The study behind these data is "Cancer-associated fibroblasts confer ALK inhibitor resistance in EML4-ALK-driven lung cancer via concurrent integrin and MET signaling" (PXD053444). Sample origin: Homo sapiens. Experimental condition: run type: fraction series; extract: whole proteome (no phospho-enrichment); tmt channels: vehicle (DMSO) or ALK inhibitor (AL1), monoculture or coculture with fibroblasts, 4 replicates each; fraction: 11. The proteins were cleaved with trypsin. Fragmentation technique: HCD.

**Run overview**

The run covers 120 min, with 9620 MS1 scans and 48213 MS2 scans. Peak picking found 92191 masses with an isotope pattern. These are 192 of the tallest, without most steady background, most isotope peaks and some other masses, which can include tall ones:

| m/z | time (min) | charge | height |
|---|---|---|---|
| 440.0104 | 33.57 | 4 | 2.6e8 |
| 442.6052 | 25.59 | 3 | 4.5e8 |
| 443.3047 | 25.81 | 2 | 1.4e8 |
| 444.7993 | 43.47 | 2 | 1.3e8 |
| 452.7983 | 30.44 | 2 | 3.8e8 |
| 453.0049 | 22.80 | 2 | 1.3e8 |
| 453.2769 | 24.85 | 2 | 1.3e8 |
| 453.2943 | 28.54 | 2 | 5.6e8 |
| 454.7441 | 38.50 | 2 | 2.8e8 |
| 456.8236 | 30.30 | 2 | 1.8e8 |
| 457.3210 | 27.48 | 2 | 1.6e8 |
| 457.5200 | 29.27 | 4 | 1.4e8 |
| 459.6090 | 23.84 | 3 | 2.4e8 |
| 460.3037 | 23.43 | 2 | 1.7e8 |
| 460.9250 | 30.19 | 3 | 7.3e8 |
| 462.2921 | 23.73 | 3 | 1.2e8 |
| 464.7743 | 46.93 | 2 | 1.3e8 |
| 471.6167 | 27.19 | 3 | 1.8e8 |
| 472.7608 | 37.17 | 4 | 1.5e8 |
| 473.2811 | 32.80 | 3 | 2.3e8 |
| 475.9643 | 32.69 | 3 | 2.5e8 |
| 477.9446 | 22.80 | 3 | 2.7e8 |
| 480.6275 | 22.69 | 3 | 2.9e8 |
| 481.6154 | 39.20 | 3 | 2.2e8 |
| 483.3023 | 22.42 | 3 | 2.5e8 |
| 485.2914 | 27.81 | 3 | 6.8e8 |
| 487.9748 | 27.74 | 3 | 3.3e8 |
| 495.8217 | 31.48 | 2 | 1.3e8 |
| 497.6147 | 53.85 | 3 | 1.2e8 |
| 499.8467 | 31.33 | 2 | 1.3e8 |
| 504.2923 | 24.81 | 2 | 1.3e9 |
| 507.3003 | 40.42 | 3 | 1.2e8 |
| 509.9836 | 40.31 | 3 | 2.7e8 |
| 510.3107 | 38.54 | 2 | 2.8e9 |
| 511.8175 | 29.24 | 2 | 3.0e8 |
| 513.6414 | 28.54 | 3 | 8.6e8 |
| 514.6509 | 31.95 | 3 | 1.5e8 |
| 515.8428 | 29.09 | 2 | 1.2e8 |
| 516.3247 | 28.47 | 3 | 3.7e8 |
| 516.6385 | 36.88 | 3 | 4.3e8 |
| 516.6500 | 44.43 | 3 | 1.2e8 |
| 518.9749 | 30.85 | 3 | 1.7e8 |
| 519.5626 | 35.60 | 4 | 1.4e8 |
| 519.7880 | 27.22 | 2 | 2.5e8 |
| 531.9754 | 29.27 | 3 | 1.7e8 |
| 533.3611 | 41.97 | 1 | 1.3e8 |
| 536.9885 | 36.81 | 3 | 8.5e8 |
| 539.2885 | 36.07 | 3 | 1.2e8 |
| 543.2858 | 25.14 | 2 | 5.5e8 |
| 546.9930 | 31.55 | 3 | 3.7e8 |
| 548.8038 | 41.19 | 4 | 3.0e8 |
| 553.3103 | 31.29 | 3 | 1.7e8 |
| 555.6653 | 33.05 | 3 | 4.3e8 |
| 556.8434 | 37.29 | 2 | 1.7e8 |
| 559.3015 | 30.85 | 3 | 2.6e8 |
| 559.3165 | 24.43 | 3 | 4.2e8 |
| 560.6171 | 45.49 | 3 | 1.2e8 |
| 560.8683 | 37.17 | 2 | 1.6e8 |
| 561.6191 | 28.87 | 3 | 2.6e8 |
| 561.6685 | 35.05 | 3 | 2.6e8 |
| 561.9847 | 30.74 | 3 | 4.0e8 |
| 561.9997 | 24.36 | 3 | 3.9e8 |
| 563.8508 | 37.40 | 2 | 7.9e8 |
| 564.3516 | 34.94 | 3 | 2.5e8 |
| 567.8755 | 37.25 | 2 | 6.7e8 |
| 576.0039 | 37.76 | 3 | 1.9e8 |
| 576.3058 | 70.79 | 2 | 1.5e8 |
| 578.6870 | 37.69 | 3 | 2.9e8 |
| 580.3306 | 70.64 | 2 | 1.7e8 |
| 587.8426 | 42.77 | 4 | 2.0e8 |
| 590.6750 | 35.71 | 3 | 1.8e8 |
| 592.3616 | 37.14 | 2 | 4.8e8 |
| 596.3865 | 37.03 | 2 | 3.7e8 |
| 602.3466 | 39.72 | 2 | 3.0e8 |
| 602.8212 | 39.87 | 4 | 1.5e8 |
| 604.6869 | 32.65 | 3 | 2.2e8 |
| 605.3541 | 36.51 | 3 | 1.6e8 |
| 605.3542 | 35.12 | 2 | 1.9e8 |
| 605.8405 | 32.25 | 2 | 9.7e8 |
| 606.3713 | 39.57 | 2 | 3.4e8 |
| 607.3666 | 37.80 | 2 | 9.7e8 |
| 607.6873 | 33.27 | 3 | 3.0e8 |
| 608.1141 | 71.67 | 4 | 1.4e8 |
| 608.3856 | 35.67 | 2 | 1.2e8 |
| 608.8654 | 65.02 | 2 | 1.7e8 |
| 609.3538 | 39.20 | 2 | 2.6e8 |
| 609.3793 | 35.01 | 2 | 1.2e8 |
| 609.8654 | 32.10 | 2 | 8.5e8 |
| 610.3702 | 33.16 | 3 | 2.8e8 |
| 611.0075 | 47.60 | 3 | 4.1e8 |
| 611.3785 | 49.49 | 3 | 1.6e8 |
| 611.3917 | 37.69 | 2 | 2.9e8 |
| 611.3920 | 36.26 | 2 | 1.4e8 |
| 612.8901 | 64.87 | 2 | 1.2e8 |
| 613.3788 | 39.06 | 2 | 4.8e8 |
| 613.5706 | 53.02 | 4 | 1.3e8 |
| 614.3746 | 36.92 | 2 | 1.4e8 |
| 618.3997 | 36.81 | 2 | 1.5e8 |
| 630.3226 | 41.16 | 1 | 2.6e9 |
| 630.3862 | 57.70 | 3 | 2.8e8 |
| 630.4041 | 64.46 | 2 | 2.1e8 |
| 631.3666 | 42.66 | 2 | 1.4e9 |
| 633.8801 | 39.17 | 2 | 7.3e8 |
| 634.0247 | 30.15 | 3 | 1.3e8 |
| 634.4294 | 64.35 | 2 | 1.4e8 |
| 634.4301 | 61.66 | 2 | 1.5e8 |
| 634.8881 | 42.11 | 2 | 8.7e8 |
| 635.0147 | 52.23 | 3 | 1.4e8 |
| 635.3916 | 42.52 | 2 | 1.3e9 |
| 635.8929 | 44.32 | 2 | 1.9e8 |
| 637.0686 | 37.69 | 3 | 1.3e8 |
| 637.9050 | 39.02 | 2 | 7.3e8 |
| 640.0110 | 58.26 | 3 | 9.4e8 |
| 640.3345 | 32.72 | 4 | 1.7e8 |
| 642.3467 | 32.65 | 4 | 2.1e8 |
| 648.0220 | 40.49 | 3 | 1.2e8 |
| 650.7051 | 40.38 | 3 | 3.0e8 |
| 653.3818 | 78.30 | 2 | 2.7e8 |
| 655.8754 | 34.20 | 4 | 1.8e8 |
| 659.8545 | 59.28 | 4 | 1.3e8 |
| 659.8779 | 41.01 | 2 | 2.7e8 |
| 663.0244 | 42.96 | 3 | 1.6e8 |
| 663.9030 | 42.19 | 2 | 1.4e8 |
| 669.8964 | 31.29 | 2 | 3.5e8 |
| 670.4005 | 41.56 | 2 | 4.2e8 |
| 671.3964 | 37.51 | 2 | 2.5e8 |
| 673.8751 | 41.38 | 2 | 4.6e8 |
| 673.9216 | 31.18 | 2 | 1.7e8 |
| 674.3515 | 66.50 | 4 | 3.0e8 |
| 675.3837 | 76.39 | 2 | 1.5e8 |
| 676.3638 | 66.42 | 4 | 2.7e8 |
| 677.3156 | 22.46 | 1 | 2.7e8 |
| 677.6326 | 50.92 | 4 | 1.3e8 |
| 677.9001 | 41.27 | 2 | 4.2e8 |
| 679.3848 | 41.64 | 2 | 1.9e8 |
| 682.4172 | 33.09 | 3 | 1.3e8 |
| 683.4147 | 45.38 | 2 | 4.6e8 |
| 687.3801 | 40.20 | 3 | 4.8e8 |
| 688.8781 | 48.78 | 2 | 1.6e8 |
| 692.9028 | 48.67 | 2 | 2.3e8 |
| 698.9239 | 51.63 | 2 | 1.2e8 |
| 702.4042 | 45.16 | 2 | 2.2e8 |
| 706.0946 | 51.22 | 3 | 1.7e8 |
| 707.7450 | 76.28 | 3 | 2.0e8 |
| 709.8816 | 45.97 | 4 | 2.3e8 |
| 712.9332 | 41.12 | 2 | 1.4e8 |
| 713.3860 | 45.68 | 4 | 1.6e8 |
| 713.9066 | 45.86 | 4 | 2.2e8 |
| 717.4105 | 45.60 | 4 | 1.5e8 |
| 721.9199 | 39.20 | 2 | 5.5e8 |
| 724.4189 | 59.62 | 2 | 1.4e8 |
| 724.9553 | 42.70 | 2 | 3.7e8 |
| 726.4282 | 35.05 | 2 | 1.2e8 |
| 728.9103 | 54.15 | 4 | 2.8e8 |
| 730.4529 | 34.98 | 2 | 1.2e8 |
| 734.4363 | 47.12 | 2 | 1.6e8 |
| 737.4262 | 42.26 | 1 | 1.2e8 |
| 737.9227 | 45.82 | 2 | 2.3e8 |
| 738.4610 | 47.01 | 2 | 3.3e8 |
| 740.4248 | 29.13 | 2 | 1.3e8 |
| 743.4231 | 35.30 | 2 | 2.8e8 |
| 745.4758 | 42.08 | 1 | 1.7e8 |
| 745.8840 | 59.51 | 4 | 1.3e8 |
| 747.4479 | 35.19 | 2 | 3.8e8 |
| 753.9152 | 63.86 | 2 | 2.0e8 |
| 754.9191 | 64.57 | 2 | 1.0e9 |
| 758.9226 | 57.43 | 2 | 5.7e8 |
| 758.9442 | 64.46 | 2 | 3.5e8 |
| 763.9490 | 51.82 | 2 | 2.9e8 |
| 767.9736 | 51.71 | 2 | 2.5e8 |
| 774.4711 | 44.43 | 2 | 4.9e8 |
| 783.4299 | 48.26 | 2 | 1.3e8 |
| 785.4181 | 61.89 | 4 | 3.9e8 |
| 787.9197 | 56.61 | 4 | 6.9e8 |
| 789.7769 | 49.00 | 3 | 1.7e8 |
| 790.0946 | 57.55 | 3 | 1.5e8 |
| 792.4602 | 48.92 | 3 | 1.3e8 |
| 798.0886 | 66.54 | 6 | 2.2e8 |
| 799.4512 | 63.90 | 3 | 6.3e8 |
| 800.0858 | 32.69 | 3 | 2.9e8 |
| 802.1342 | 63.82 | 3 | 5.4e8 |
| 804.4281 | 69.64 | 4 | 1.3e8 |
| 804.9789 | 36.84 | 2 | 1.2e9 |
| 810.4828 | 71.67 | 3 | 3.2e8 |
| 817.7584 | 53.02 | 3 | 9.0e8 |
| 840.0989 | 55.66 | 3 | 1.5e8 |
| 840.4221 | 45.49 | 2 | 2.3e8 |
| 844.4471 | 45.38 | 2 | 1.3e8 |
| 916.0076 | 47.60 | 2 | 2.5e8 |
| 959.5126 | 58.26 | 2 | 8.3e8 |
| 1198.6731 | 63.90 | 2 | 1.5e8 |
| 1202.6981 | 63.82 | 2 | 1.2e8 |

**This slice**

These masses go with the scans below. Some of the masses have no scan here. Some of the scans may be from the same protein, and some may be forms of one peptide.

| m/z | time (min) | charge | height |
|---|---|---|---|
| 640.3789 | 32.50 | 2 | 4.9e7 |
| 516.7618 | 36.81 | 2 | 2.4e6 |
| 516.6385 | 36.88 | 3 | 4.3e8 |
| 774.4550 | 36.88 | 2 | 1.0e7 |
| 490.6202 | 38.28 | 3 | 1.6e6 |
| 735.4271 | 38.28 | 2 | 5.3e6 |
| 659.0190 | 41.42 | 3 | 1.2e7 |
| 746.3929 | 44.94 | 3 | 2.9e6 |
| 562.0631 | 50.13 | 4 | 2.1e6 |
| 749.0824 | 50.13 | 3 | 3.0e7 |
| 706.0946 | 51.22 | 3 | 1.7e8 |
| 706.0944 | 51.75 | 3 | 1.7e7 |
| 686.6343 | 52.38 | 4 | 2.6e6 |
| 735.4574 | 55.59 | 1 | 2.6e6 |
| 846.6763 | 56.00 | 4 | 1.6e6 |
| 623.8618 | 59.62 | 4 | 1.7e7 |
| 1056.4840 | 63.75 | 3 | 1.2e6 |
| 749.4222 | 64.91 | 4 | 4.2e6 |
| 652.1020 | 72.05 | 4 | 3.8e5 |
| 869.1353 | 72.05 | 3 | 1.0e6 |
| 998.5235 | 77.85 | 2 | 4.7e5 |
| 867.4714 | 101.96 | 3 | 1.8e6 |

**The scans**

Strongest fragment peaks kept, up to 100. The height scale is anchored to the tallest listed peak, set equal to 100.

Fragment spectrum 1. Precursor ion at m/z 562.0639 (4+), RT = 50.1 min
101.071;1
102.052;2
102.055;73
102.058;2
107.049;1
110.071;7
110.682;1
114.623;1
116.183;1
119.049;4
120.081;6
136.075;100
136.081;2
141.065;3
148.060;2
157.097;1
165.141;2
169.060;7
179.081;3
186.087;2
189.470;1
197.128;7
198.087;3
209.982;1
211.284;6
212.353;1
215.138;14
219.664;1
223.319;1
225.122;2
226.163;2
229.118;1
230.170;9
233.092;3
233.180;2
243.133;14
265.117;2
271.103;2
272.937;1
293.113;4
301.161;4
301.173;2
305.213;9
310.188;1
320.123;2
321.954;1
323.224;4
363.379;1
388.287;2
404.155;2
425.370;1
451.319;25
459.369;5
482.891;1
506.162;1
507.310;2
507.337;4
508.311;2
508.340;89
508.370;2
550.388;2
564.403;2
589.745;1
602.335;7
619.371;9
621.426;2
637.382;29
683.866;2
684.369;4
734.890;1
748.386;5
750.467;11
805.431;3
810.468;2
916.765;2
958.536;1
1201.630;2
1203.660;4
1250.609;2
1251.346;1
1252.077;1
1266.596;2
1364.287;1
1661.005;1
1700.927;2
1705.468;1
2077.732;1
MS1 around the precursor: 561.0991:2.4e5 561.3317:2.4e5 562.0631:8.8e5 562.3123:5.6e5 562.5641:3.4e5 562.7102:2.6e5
Interpreted peaks: 102.06 [imm(E)]; 136.08 [imm(Y)]; 215.14 [internal LE-CO]; 225.12 [internal LE-H2O]; 226.16 [y1^2]; 243.13 [internal LE]; 265.12 [internal YE-CO]; 293.11 [internal YE]; 305.21 [intact tag]; 310.19 [y3-H2O^2]; 451.32 [y1]; 508.34 [y2]; 602.34 [b8^2]; 619.37 [y3-H2O]; 637.38 [y3]; 683.87 [b9^2]; 748.39 [b10^2]; 750.47 [y4]; 1203.66 [b8]
ID: [TMTpro]-VRALEESNYELEGK[TMTpro]
Probability correct: 90%
Also possible: none in contention
From: Keratin, type I cytoskeletal 10 (KRT10, P13645) (or a close relative), a common contaminant

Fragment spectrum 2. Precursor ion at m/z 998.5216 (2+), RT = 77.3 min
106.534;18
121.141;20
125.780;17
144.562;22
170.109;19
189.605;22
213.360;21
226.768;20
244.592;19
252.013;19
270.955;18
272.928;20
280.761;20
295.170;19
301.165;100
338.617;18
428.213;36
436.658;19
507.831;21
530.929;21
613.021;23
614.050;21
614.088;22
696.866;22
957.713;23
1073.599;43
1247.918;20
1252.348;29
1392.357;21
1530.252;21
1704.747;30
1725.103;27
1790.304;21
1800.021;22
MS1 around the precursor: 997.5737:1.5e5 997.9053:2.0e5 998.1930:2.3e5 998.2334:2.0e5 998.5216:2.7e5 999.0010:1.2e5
Interpreted peaks: none made
ID: not identified

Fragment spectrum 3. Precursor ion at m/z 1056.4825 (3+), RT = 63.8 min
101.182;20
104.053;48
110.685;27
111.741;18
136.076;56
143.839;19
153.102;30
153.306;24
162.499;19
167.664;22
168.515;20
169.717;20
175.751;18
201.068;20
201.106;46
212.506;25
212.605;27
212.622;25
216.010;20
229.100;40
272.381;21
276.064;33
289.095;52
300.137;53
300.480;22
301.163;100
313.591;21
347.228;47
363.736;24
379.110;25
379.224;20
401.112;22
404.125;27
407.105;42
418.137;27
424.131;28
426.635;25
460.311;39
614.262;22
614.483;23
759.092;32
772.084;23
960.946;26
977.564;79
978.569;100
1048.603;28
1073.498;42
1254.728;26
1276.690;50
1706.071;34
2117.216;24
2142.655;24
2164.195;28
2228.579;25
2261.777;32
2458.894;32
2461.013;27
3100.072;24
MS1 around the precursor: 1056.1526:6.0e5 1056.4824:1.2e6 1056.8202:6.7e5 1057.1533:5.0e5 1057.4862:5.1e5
Interpreted peaks: none made
ID: no peptide assigned

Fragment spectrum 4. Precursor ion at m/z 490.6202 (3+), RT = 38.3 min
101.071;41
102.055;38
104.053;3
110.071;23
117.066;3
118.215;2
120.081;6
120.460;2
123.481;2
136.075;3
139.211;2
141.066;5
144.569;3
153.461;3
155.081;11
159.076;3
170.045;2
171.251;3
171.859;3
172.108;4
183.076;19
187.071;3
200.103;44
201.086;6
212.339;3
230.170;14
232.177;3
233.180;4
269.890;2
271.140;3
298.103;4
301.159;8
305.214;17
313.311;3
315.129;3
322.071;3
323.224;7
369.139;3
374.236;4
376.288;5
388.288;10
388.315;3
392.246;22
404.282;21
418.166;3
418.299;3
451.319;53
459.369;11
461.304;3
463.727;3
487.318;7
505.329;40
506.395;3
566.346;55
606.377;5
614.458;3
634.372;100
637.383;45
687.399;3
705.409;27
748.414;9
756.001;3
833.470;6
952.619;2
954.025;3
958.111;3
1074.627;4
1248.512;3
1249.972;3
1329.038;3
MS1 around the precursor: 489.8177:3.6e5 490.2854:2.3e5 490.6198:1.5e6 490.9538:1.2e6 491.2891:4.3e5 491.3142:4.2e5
Interpreted peaks: 101.07 [imm(Q)]; 102.06 [imm(E)]; 159.08 [internal AD-CO]; 172.11 [internal AQ-CO]; 183.08 [internal EA-H2O]; 187.07 [internal AD]; 200.10 [internal AQ]; 201.09 [internal EA]; 271.14 [internal AQA]; 305.21 [intact tag]; 315.13 [internal QAD]; 392.25 [b1]; 451.32 [y1]; 487.32 [b2-H2O]; 505.33 [b2]; 566.35 [y2]; 606.38 [a3]; 634.37 [b3]; 637.38 [y3]; 687.40 [b4-H2O]; 705.41 [b4]; 748.41 [y4-NH3]; 833.47 [b5]
ID: [TMTpro]-SLEAQADK[TMTpro]
Probability correct: 99%
Also possible: none in contention
From: Tropomyosin beta chain (TPM2, P07951)

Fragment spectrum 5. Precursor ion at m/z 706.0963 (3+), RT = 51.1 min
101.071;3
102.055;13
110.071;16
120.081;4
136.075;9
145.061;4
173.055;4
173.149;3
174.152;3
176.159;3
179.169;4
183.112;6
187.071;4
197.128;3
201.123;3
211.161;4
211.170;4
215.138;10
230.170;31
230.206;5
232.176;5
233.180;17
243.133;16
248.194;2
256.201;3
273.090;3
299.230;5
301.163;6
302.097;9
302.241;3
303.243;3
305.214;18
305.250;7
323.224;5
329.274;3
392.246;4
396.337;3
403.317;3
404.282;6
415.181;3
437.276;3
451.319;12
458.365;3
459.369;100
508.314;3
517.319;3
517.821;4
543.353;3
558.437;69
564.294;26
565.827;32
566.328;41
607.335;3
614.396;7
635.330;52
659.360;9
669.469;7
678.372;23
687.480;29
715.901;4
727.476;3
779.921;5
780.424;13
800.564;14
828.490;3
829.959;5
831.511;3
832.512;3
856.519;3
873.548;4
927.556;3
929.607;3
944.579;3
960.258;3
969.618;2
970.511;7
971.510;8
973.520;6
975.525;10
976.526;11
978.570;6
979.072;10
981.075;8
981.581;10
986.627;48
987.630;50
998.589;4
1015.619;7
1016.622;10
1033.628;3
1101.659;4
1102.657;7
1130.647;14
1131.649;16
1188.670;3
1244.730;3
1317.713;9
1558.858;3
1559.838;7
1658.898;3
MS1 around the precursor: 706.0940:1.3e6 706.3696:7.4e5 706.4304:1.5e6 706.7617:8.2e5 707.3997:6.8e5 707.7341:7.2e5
Interpreted peaks: 101.07 [imm(Q)]; 102.06 [imm(E)]; 110.07 [imm(H)]; 305.21 [intact tag]; 404.28 [b1]; 451.32 [y1]; 565.83 [y7^2]; 566.33 [y7^2 13C]; 986.63 [b7]; 987.63 [b7 13C]; 1130.65 [y7]; 1131.65 [y7 13C]
ID: [TMTpro]-VAVEAVIQSHLDVK[TMTpro]
Probability correct: 30%
Also possible: none in contention
From: Partner and localizer of BRCA2 (PALB2, Q86YC2), if the peptide is right

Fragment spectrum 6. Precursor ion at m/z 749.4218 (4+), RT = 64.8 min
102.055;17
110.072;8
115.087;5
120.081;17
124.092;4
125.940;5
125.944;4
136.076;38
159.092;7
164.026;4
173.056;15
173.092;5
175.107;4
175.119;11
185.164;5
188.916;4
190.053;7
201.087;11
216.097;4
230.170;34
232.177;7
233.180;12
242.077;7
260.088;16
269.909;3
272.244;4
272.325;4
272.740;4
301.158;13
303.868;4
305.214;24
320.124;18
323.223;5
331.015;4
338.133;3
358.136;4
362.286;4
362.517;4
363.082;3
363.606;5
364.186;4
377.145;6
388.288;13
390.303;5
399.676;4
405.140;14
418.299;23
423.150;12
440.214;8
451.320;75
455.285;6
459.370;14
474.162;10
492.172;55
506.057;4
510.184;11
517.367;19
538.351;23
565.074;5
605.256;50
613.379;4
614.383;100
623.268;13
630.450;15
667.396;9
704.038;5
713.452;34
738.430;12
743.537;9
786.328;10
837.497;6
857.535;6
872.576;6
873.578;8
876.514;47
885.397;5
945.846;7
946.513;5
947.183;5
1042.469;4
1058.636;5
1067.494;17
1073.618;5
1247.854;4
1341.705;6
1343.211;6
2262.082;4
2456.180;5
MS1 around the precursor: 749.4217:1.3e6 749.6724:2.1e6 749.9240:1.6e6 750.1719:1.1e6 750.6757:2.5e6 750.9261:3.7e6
Interpreted peaks: 102.06 [imm(E)]; 305.21 [intact tag]; 390.30 [a1]; 418.30 [b1]; 451.32 [y1]; 517.37 [b2]; 538.35 [y2]; 630.45 [b3]; 667.40 [y3]; 738.43 [y4]; 743.54 [b4]; 837.50 [y5]; 872.58 [b5]; 1058.64 [b7]
ID: [TMTpro]-LVILEGELERSEERAEVAESK[TMTpro]
Probability correct: 99%
Also possible: none in contention
From: Tropomyosin beta chain (TPM2, P07951)

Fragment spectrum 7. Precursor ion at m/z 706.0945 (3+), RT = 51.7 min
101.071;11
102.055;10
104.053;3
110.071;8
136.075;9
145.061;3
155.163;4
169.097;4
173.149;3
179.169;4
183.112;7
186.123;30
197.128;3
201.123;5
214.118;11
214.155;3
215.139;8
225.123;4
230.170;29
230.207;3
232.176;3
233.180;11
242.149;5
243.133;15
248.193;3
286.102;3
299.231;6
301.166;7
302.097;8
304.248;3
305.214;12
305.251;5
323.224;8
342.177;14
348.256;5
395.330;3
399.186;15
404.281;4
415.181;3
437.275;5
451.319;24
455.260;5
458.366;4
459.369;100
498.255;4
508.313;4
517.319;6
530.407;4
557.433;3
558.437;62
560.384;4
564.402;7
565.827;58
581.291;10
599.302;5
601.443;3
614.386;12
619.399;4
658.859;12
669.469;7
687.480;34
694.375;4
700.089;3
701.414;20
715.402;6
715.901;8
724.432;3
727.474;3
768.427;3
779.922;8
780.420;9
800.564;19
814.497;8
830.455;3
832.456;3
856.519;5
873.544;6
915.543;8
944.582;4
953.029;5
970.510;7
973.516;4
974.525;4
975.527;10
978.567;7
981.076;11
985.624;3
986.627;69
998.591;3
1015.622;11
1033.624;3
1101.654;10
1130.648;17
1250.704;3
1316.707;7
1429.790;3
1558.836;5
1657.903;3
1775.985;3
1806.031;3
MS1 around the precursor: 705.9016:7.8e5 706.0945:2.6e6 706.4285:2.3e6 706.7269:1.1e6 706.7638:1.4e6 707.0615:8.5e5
Interpreted peaks: 101.07 [imm(Q)]; 102.06 [imm(E)]; 110.07 [imm(H)]; 305.21 [intact tag]; 404.28 [b1]; 451.32 [y1]; 565.83 [y7^2]; 700.09 [parent-H2O^3]; 986.63 [b7]; 1130.65 [y7]
ID: [TMTpro]-VAVEAVIQSHLDVK[TMTpro]
Probability correct: 80%
Also possible: none in contention
From: Partner and localizer of BRCA2 (PALB2, Q86YC2), if the peptide is right

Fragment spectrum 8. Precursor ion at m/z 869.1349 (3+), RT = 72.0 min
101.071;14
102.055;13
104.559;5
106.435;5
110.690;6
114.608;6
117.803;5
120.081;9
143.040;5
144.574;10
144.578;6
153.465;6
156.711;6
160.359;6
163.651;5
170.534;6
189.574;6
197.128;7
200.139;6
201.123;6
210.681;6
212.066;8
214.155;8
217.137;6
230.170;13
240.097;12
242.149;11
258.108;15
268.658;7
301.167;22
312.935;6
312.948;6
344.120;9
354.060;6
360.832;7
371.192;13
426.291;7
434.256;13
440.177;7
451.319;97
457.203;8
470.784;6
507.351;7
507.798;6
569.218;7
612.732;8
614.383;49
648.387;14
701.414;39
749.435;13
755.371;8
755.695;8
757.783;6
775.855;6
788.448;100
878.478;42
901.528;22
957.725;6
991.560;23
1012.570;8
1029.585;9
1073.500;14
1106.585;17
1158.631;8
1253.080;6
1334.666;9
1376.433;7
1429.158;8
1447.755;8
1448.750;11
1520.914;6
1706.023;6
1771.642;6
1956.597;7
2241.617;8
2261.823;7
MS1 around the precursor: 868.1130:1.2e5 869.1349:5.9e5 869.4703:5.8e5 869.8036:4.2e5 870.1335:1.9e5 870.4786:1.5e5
Interpreted peaks: 101.07 [imm(Q)]; 102.06 [imm(E)]; 201.12 [internal IS]; 214.16 [internal QI-CO]; 240.10 [internal EQ-H2O]; 242.15 [internal QI]; 258.11 [internal EQ]; 344.12 [internal DNN]; 371.19 [internal IEQ]; 434.26 [b1]; 451.32 [y1]; 457.20 [internal IDNN]; 614.38 [y2]; 648.39 [b3]; 701.41 [y3]; 749.44 [b4]; 788.45 [y4]; 878.48 [b5]; 901.53 [y5]; 991.56 [b6]; 1012.57 [y6-NH3]; 1029.59 [y6]; 1106.59 [b7]; 1158.63 [y7]; 1334.67 [b9]; 1447.76 [b10]; 1448.75 [b10 13C]
ID: [TMTpro]-ELTTEIDNNIEQISSYK[TMTpro]
Probability correct: 99%
Also possible: none in contention
From: Keratin, type I cytoskeletal 10 (KRT10, P13645) (or a close relative), a common contaminant

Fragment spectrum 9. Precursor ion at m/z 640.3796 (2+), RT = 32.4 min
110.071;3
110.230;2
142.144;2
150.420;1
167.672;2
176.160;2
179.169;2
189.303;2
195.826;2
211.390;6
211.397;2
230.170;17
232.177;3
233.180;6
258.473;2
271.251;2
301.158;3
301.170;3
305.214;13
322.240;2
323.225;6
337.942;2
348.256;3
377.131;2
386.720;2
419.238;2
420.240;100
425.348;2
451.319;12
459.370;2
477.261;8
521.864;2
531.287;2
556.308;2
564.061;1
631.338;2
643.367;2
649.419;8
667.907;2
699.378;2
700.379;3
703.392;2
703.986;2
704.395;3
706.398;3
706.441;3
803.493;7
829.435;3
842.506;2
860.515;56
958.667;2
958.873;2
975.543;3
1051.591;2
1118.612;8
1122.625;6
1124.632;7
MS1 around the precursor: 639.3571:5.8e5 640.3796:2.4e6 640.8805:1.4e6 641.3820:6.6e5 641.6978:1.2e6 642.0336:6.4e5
Interpreted peaks: 305.21 [intact tag]; 420.24 [b1]; 451.32 [y1]; 477.26 [b2]; 556.31 [b3-H2O]; 631.34 [b4]; 649.42 [y3]; 706.44 [y4]; 803.49 [y5]; 829.44 [b6]; 842.51 [y6-H2O]; 860.52 [y6]
ID: [TMTpro]-N[Deamidated]GPGPTK[TMTpro]
Probability correct: 98%
Also possible: none in contention
From: Fibronectin (FN1, P02751)

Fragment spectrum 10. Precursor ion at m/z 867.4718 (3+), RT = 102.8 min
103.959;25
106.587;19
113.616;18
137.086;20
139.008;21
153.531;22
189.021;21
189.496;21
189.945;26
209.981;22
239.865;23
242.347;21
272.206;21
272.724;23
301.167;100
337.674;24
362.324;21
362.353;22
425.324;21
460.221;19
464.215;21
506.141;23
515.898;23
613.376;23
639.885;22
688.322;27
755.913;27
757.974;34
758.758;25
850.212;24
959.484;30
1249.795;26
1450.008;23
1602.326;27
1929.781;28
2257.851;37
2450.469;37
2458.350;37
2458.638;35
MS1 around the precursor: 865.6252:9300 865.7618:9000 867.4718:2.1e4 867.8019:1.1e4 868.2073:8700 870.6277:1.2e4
Interpreted peaks: none made
ID: unknown

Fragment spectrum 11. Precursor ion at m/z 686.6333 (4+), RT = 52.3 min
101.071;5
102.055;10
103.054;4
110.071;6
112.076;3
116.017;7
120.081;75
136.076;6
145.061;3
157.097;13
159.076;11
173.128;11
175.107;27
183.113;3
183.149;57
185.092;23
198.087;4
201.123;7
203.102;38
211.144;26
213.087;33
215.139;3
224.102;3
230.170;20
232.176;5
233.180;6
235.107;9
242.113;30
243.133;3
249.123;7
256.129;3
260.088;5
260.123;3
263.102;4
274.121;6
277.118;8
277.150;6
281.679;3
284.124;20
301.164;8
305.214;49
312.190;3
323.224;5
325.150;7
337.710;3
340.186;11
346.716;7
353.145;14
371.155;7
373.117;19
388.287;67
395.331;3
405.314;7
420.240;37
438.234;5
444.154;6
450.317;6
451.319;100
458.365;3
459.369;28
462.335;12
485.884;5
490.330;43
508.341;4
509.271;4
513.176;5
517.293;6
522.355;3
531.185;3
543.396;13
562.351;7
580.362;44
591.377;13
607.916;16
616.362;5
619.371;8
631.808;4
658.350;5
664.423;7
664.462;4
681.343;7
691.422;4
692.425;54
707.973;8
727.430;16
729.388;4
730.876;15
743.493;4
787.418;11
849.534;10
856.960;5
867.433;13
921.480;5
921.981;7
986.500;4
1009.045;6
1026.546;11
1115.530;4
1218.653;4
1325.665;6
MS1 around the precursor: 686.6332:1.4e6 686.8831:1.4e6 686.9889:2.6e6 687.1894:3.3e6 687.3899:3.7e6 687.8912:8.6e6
Interpreted peaks: 102.06 [imm(E)]; 120.08 [imm(F)]; 175.11 [a2]; 185.09 [b2-H2O]; 203.10 [b2]; 242.11 [b3-H2O]; 260.09 [internal SGD]; 260.12 [b3]; 281.68 [y2-H2O^2]; 305.21 [intact tag]; 337.71 [b4-H2O^2]; 340.19 [internal PIE]; 346.72 [b4^2]; 451.32 [y1]; 562.35 [y2-H2O]; 580.36 [y2]; 591.38 [internal TGK[TMTpro]]; 692.43 [b4]; 727.43 [y3]; 856.96 [y13^2]; 921.48 [y14^2]; 921.98 [y14^2 13C]; 1009.05 [b17^2]; 1026.55 [y16^2]
ID: TTGK[TMTpro]PIEASIRGELSGDFEK[TMTpro]
Probability correct: 90%
Also possible: none in contention
From: Annexin A6 (ANXA6, P08133)

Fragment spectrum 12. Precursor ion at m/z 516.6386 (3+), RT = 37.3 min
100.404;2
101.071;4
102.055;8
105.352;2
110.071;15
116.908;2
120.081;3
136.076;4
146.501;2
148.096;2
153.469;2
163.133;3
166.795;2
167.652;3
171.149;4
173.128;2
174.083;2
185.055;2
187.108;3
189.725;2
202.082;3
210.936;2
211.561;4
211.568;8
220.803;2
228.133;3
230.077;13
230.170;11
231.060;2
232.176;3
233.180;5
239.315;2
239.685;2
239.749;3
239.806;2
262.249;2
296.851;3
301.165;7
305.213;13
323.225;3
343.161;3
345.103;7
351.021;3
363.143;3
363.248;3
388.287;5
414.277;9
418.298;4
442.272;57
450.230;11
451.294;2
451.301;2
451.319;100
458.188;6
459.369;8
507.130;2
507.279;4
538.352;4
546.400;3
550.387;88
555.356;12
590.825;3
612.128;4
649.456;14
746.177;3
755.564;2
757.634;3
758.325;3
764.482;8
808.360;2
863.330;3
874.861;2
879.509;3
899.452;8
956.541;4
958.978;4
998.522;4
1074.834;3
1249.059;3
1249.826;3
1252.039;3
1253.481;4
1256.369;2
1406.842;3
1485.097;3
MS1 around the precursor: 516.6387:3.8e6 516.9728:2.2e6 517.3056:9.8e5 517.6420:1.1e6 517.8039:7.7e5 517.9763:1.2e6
Interpreted peaks: 110.07 [imm(H)]; 202.08 [internal ND-CO]; 228.13 [internal LN]; 230.08 [internal ND]; 231.06 [internal DD]; 305.21 [intact tag]; 343.16 [internal LND]; 345.10 [internal NDD]; 414.28 [a1]; 442.27 [b1]; 450.23 [b5^2]; 451.32 [y1]; 458.19 [internal LNDD]; 550.39 [y2]; 555.36 [b2]; 649.46 [y3]; 764.48 [y4]; 879.51 [y5]; 899.45 [b5]; 998.52 [b6]
ID: [TMTpro]-HLNDDVVK[TMTpro]
Probability correct: 99%
Also possible: none in contention
From: Caveolin-1 (CAV1, Q03135)

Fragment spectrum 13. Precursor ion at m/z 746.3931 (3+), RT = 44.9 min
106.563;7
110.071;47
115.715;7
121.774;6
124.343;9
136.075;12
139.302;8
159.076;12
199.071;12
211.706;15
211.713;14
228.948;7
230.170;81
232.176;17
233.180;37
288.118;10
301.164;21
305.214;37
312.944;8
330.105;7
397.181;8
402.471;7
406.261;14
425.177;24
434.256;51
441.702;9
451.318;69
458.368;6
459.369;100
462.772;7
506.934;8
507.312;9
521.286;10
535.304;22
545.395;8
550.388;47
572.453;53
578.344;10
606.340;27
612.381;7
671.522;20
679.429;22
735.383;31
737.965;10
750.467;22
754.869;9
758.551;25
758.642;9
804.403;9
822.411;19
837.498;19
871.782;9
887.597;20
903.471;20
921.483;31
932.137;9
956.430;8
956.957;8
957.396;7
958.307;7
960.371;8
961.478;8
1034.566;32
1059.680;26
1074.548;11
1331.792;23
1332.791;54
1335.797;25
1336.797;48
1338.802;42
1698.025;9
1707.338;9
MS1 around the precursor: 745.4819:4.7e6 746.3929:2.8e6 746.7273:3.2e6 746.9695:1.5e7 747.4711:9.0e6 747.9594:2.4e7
Interpreted peaks: 110.07 [imm(H)]; 136.08 [imm(Y)]; 199.07 [b2-H2O]; 288.12 [b3]; 305.21 [intact tag]; 397.18 [a4]; 425.18 [b4]; 451.32 [y1]; 550.39 [y2]; 679.43 [y3]; 750.47 [y4]; 837.50 [y5]
ID: [Acetyl]-SSAHFNRGPAYGLSAEVK[TMTpro]
Probability correct: 90%
Also possible: none in contention
From: Calponin-1 (CNN1, P51911)

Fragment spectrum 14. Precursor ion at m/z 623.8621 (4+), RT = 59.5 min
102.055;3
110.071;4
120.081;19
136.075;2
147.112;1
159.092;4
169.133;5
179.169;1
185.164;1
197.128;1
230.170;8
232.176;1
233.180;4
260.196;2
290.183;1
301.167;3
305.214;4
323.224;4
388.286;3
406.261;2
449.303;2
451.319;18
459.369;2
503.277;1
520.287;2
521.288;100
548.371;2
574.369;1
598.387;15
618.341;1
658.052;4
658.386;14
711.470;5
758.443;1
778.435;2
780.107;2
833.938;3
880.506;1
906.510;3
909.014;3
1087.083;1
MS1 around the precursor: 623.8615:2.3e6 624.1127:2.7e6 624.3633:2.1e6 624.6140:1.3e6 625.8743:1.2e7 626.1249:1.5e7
Interpreted peaks: 120.08 [imm(F)]; 169.13 [internal PV-CO]; 197.13 [internal PV]; 305.21 [intact tag]; 406.26 [b1]; 451.32 [y1]; 503.28 [b2-H2O]; 521.29 [b2]; 598.39 [y2]; 618.34 [b3]; 658.05 [y15^3]; 711.47 [y3]
ID: [TMTpro]-TDPVTGRSRGFGFVLFK[TMTpro]
Probability correct: 90%
Also possible: none in contention
From: Heterogeneous nuclear ribonucleoprotein D-like (HNRNPDL, O14979)

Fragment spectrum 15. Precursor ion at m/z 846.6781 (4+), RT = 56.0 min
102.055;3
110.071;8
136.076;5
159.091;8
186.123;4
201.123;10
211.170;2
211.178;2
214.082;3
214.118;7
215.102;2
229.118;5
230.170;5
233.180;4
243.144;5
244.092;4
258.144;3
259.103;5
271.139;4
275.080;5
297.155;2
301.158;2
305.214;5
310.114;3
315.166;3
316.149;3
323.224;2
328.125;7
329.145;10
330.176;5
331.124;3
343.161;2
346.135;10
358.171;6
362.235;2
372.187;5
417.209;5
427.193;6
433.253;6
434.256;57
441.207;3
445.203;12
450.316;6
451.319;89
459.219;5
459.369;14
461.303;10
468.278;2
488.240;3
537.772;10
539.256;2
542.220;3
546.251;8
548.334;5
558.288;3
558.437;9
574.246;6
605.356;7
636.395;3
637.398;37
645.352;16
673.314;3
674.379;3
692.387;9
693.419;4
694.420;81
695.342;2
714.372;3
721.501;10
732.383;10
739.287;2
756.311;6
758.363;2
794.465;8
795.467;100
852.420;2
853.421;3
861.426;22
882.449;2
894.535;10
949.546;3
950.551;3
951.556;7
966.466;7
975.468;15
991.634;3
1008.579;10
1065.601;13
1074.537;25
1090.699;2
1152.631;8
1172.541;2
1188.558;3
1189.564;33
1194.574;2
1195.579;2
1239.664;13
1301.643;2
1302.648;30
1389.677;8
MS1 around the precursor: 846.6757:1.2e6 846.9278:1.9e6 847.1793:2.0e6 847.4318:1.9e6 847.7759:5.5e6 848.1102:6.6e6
Interpreted peaks: 102.06 [imm(E)]; 159.09 [imm(W)]; 214.12 [internal GGV]; 258.14 [internal GVT]; 259.10 [internal SGGG]; 271.14 [internal GGGV]; 305.21 [intact tag]; 315.17 [internal GGVT]; 316.15 [internal DIS]; 329.15 [internal NVD]; 331.12 [internal NSE]; 343.16 [internal ENV]; 434.26 [b1]; 542.22 [internal PNSEN]; 645.35 [b3]; 714.37 [b4-H2O]; 732.38 [b4]; 861.43 [b5]; 975.47 [b6]; 1074.54 [b7]; 1172.54 [b8-NH3]; 1189.56 [b8]; 1302.65 [b9]; 1389.68 [b10]
ID: [TMTpro]-EPNSENVDISSGGGVTGWK[TMTpro]SK[TMTpro]C[Carbamidomethyl]C[Carbamidomethyl] at M+3
Probability correct: 85%
Also possible: none in contention
From: Ras-related protein Rab-10 (RAB10, P61026)

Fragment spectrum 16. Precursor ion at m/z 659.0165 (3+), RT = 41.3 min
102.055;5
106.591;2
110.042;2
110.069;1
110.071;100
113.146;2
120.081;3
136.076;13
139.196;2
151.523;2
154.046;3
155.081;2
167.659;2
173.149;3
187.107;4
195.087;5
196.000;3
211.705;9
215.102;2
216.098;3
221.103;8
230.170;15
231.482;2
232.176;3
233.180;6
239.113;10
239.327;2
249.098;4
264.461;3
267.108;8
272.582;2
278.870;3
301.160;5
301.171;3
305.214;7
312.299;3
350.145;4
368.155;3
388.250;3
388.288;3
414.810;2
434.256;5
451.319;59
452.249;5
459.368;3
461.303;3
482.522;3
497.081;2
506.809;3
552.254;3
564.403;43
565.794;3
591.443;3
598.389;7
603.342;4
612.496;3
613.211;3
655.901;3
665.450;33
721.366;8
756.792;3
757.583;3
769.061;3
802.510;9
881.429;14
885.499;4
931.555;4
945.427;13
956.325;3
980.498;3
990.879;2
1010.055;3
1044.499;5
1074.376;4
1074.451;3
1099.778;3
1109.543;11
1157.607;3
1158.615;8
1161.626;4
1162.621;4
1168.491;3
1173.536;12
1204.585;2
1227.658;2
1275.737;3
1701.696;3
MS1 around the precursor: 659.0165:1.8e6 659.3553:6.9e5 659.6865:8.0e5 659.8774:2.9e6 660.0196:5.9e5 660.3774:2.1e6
Interpreted peaks: 102.06 [imm(E)]; 110.07 [imm(H)]; 136.08 [imm(Y)]; 187.11 [internal DV-CO]; 215.10 [internal DV]; 216.10 [internal TN]; 221.10 [internal HT-H2O]; 239.11 [internal HT]; 249.10 [internal EH-H2O]; 267.11 [internal EH]; 305.21 [intact tag]; 350.15 [internal EHT-H2O]; 368.16 [internal EHT]; 451.32 [y1]; 452.25 [b1]; 506.81 [y6-H2O^2]; 564.40 [y2]; 603.34 [b3-CH4SO]; 665.45 [y3]; 802.51 [y4]; 881.43 [b5-CH4SO]; 931.56 [y5]; 945.43 [b5]; 980.50 [b6-CH4SO]; 1044.50 [b6]; 1109.54 [b7-CH4SO]; 1173.54 [b7]
ID: [TMTpro]-M[Oxidation]TNYDVEHTIK[TMTpro]
Probability correct: 90%
Also possible: none in contention
From: Annexin A6 (ANXA6, P08133)

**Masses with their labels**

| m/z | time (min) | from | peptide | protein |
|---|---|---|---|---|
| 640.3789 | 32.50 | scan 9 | [TMTpro]-N[Deamidated]GPGPTK[TMTpro] | FN1 |
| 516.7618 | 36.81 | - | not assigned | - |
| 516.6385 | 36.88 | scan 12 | [TMTpro]-HLNDDVVK[TMTpro] | CAV1 |
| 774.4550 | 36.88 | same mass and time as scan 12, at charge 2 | [TMTpro]-HLNDDVVK[TMTpro] | CAV1 |
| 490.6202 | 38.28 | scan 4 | [TMTpro]-SLEAQADK[TMTpro] | TPM2 |
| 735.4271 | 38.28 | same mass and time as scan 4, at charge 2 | [TMTpro]-SLEAQADK[TMTpro] | TPM2 |
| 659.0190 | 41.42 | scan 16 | [TMTpro]-M[Oxidation]TNYDVEHTIK[TMTpro] | ANXA6 |
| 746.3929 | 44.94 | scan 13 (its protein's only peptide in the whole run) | [Acetyl]-SSAHFNRGPAYGLSAEVK[TMTpro] | CNN1 (rests on one peptide) |
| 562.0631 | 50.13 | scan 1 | [TMTpro]-VRALEESNYELEGK[TMTpro] | KRT10 (or a close relative), a contaminant |
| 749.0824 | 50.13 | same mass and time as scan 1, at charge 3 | [TMTpro]-VRALEESNYELEGK[TMTpro] | KRT10 (or a close relative), a contaminant |
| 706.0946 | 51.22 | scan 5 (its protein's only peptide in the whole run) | [TMTpro]-VAVEAVIQSHLDVK[TMTpro] (only a guess) | PALB2, if the peptide is right (rests on one peptide) |
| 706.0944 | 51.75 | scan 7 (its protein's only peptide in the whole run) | [TMTpro]-VAVEAVIQSHLDVK[TMTpro] (uncertain) | PALB2, if the peptide is right (rests on one peptide) |
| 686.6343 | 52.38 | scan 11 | TTGK[TMTpro]PIEASIRGELSGDFEK[TMTpro] | ANXA6 |
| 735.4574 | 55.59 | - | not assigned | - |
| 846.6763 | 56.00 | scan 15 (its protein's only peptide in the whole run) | [TMTpro]-EPNSENVDISSGGGVTGWK[TMTpro]SK[TMTpro]C[Carbamidomethyl]C[Carbamidomethyl] at M+3 | RAB10 (rests on one peptide) |
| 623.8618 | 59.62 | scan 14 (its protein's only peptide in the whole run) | [TMTpro]-TDPVTGRSRGFGFVLFK[TMTpro] | HNRNPDL (rests on one peptide) |
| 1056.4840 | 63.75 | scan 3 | not assigned | - |
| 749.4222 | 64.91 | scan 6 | [TMTpro]-LVILEGELERSEERAEVAESK[TMTpro] | TPM2 |
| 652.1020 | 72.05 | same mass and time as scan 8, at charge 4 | [TMTpro]-ELTTEIDNNIEQISSYK[TMTpro] | KRT10 (or a close relative), a contaminant |
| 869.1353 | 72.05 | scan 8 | [TMTpro]-ELTTEIDNNIEQISSYK[TMTpro] | KRT10 (or a close relative), a contaminant |
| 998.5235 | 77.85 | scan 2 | not assigned | - |
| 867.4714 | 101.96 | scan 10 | not assigned | - |

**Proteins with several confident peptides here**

- Scans 1 and 8: 2 peptides of Keratin, type I cytoskeletal 10 (KRT10, P13645), a common contaminant. These scans cover residues 164-177 and 346-362 of its 584 residues.
- Scans 4 and 6: 2 peptides of Tropomyosin beta chain (TPM2, P07951). These scans cover residues 169-189 and 206-213 of its 284 residues.
- Scans 11 and 16: 2 peptides of Annexin A6 (ANXA6, P08133). These scans cover residues 221-240 and 569-579 of its 673 residues.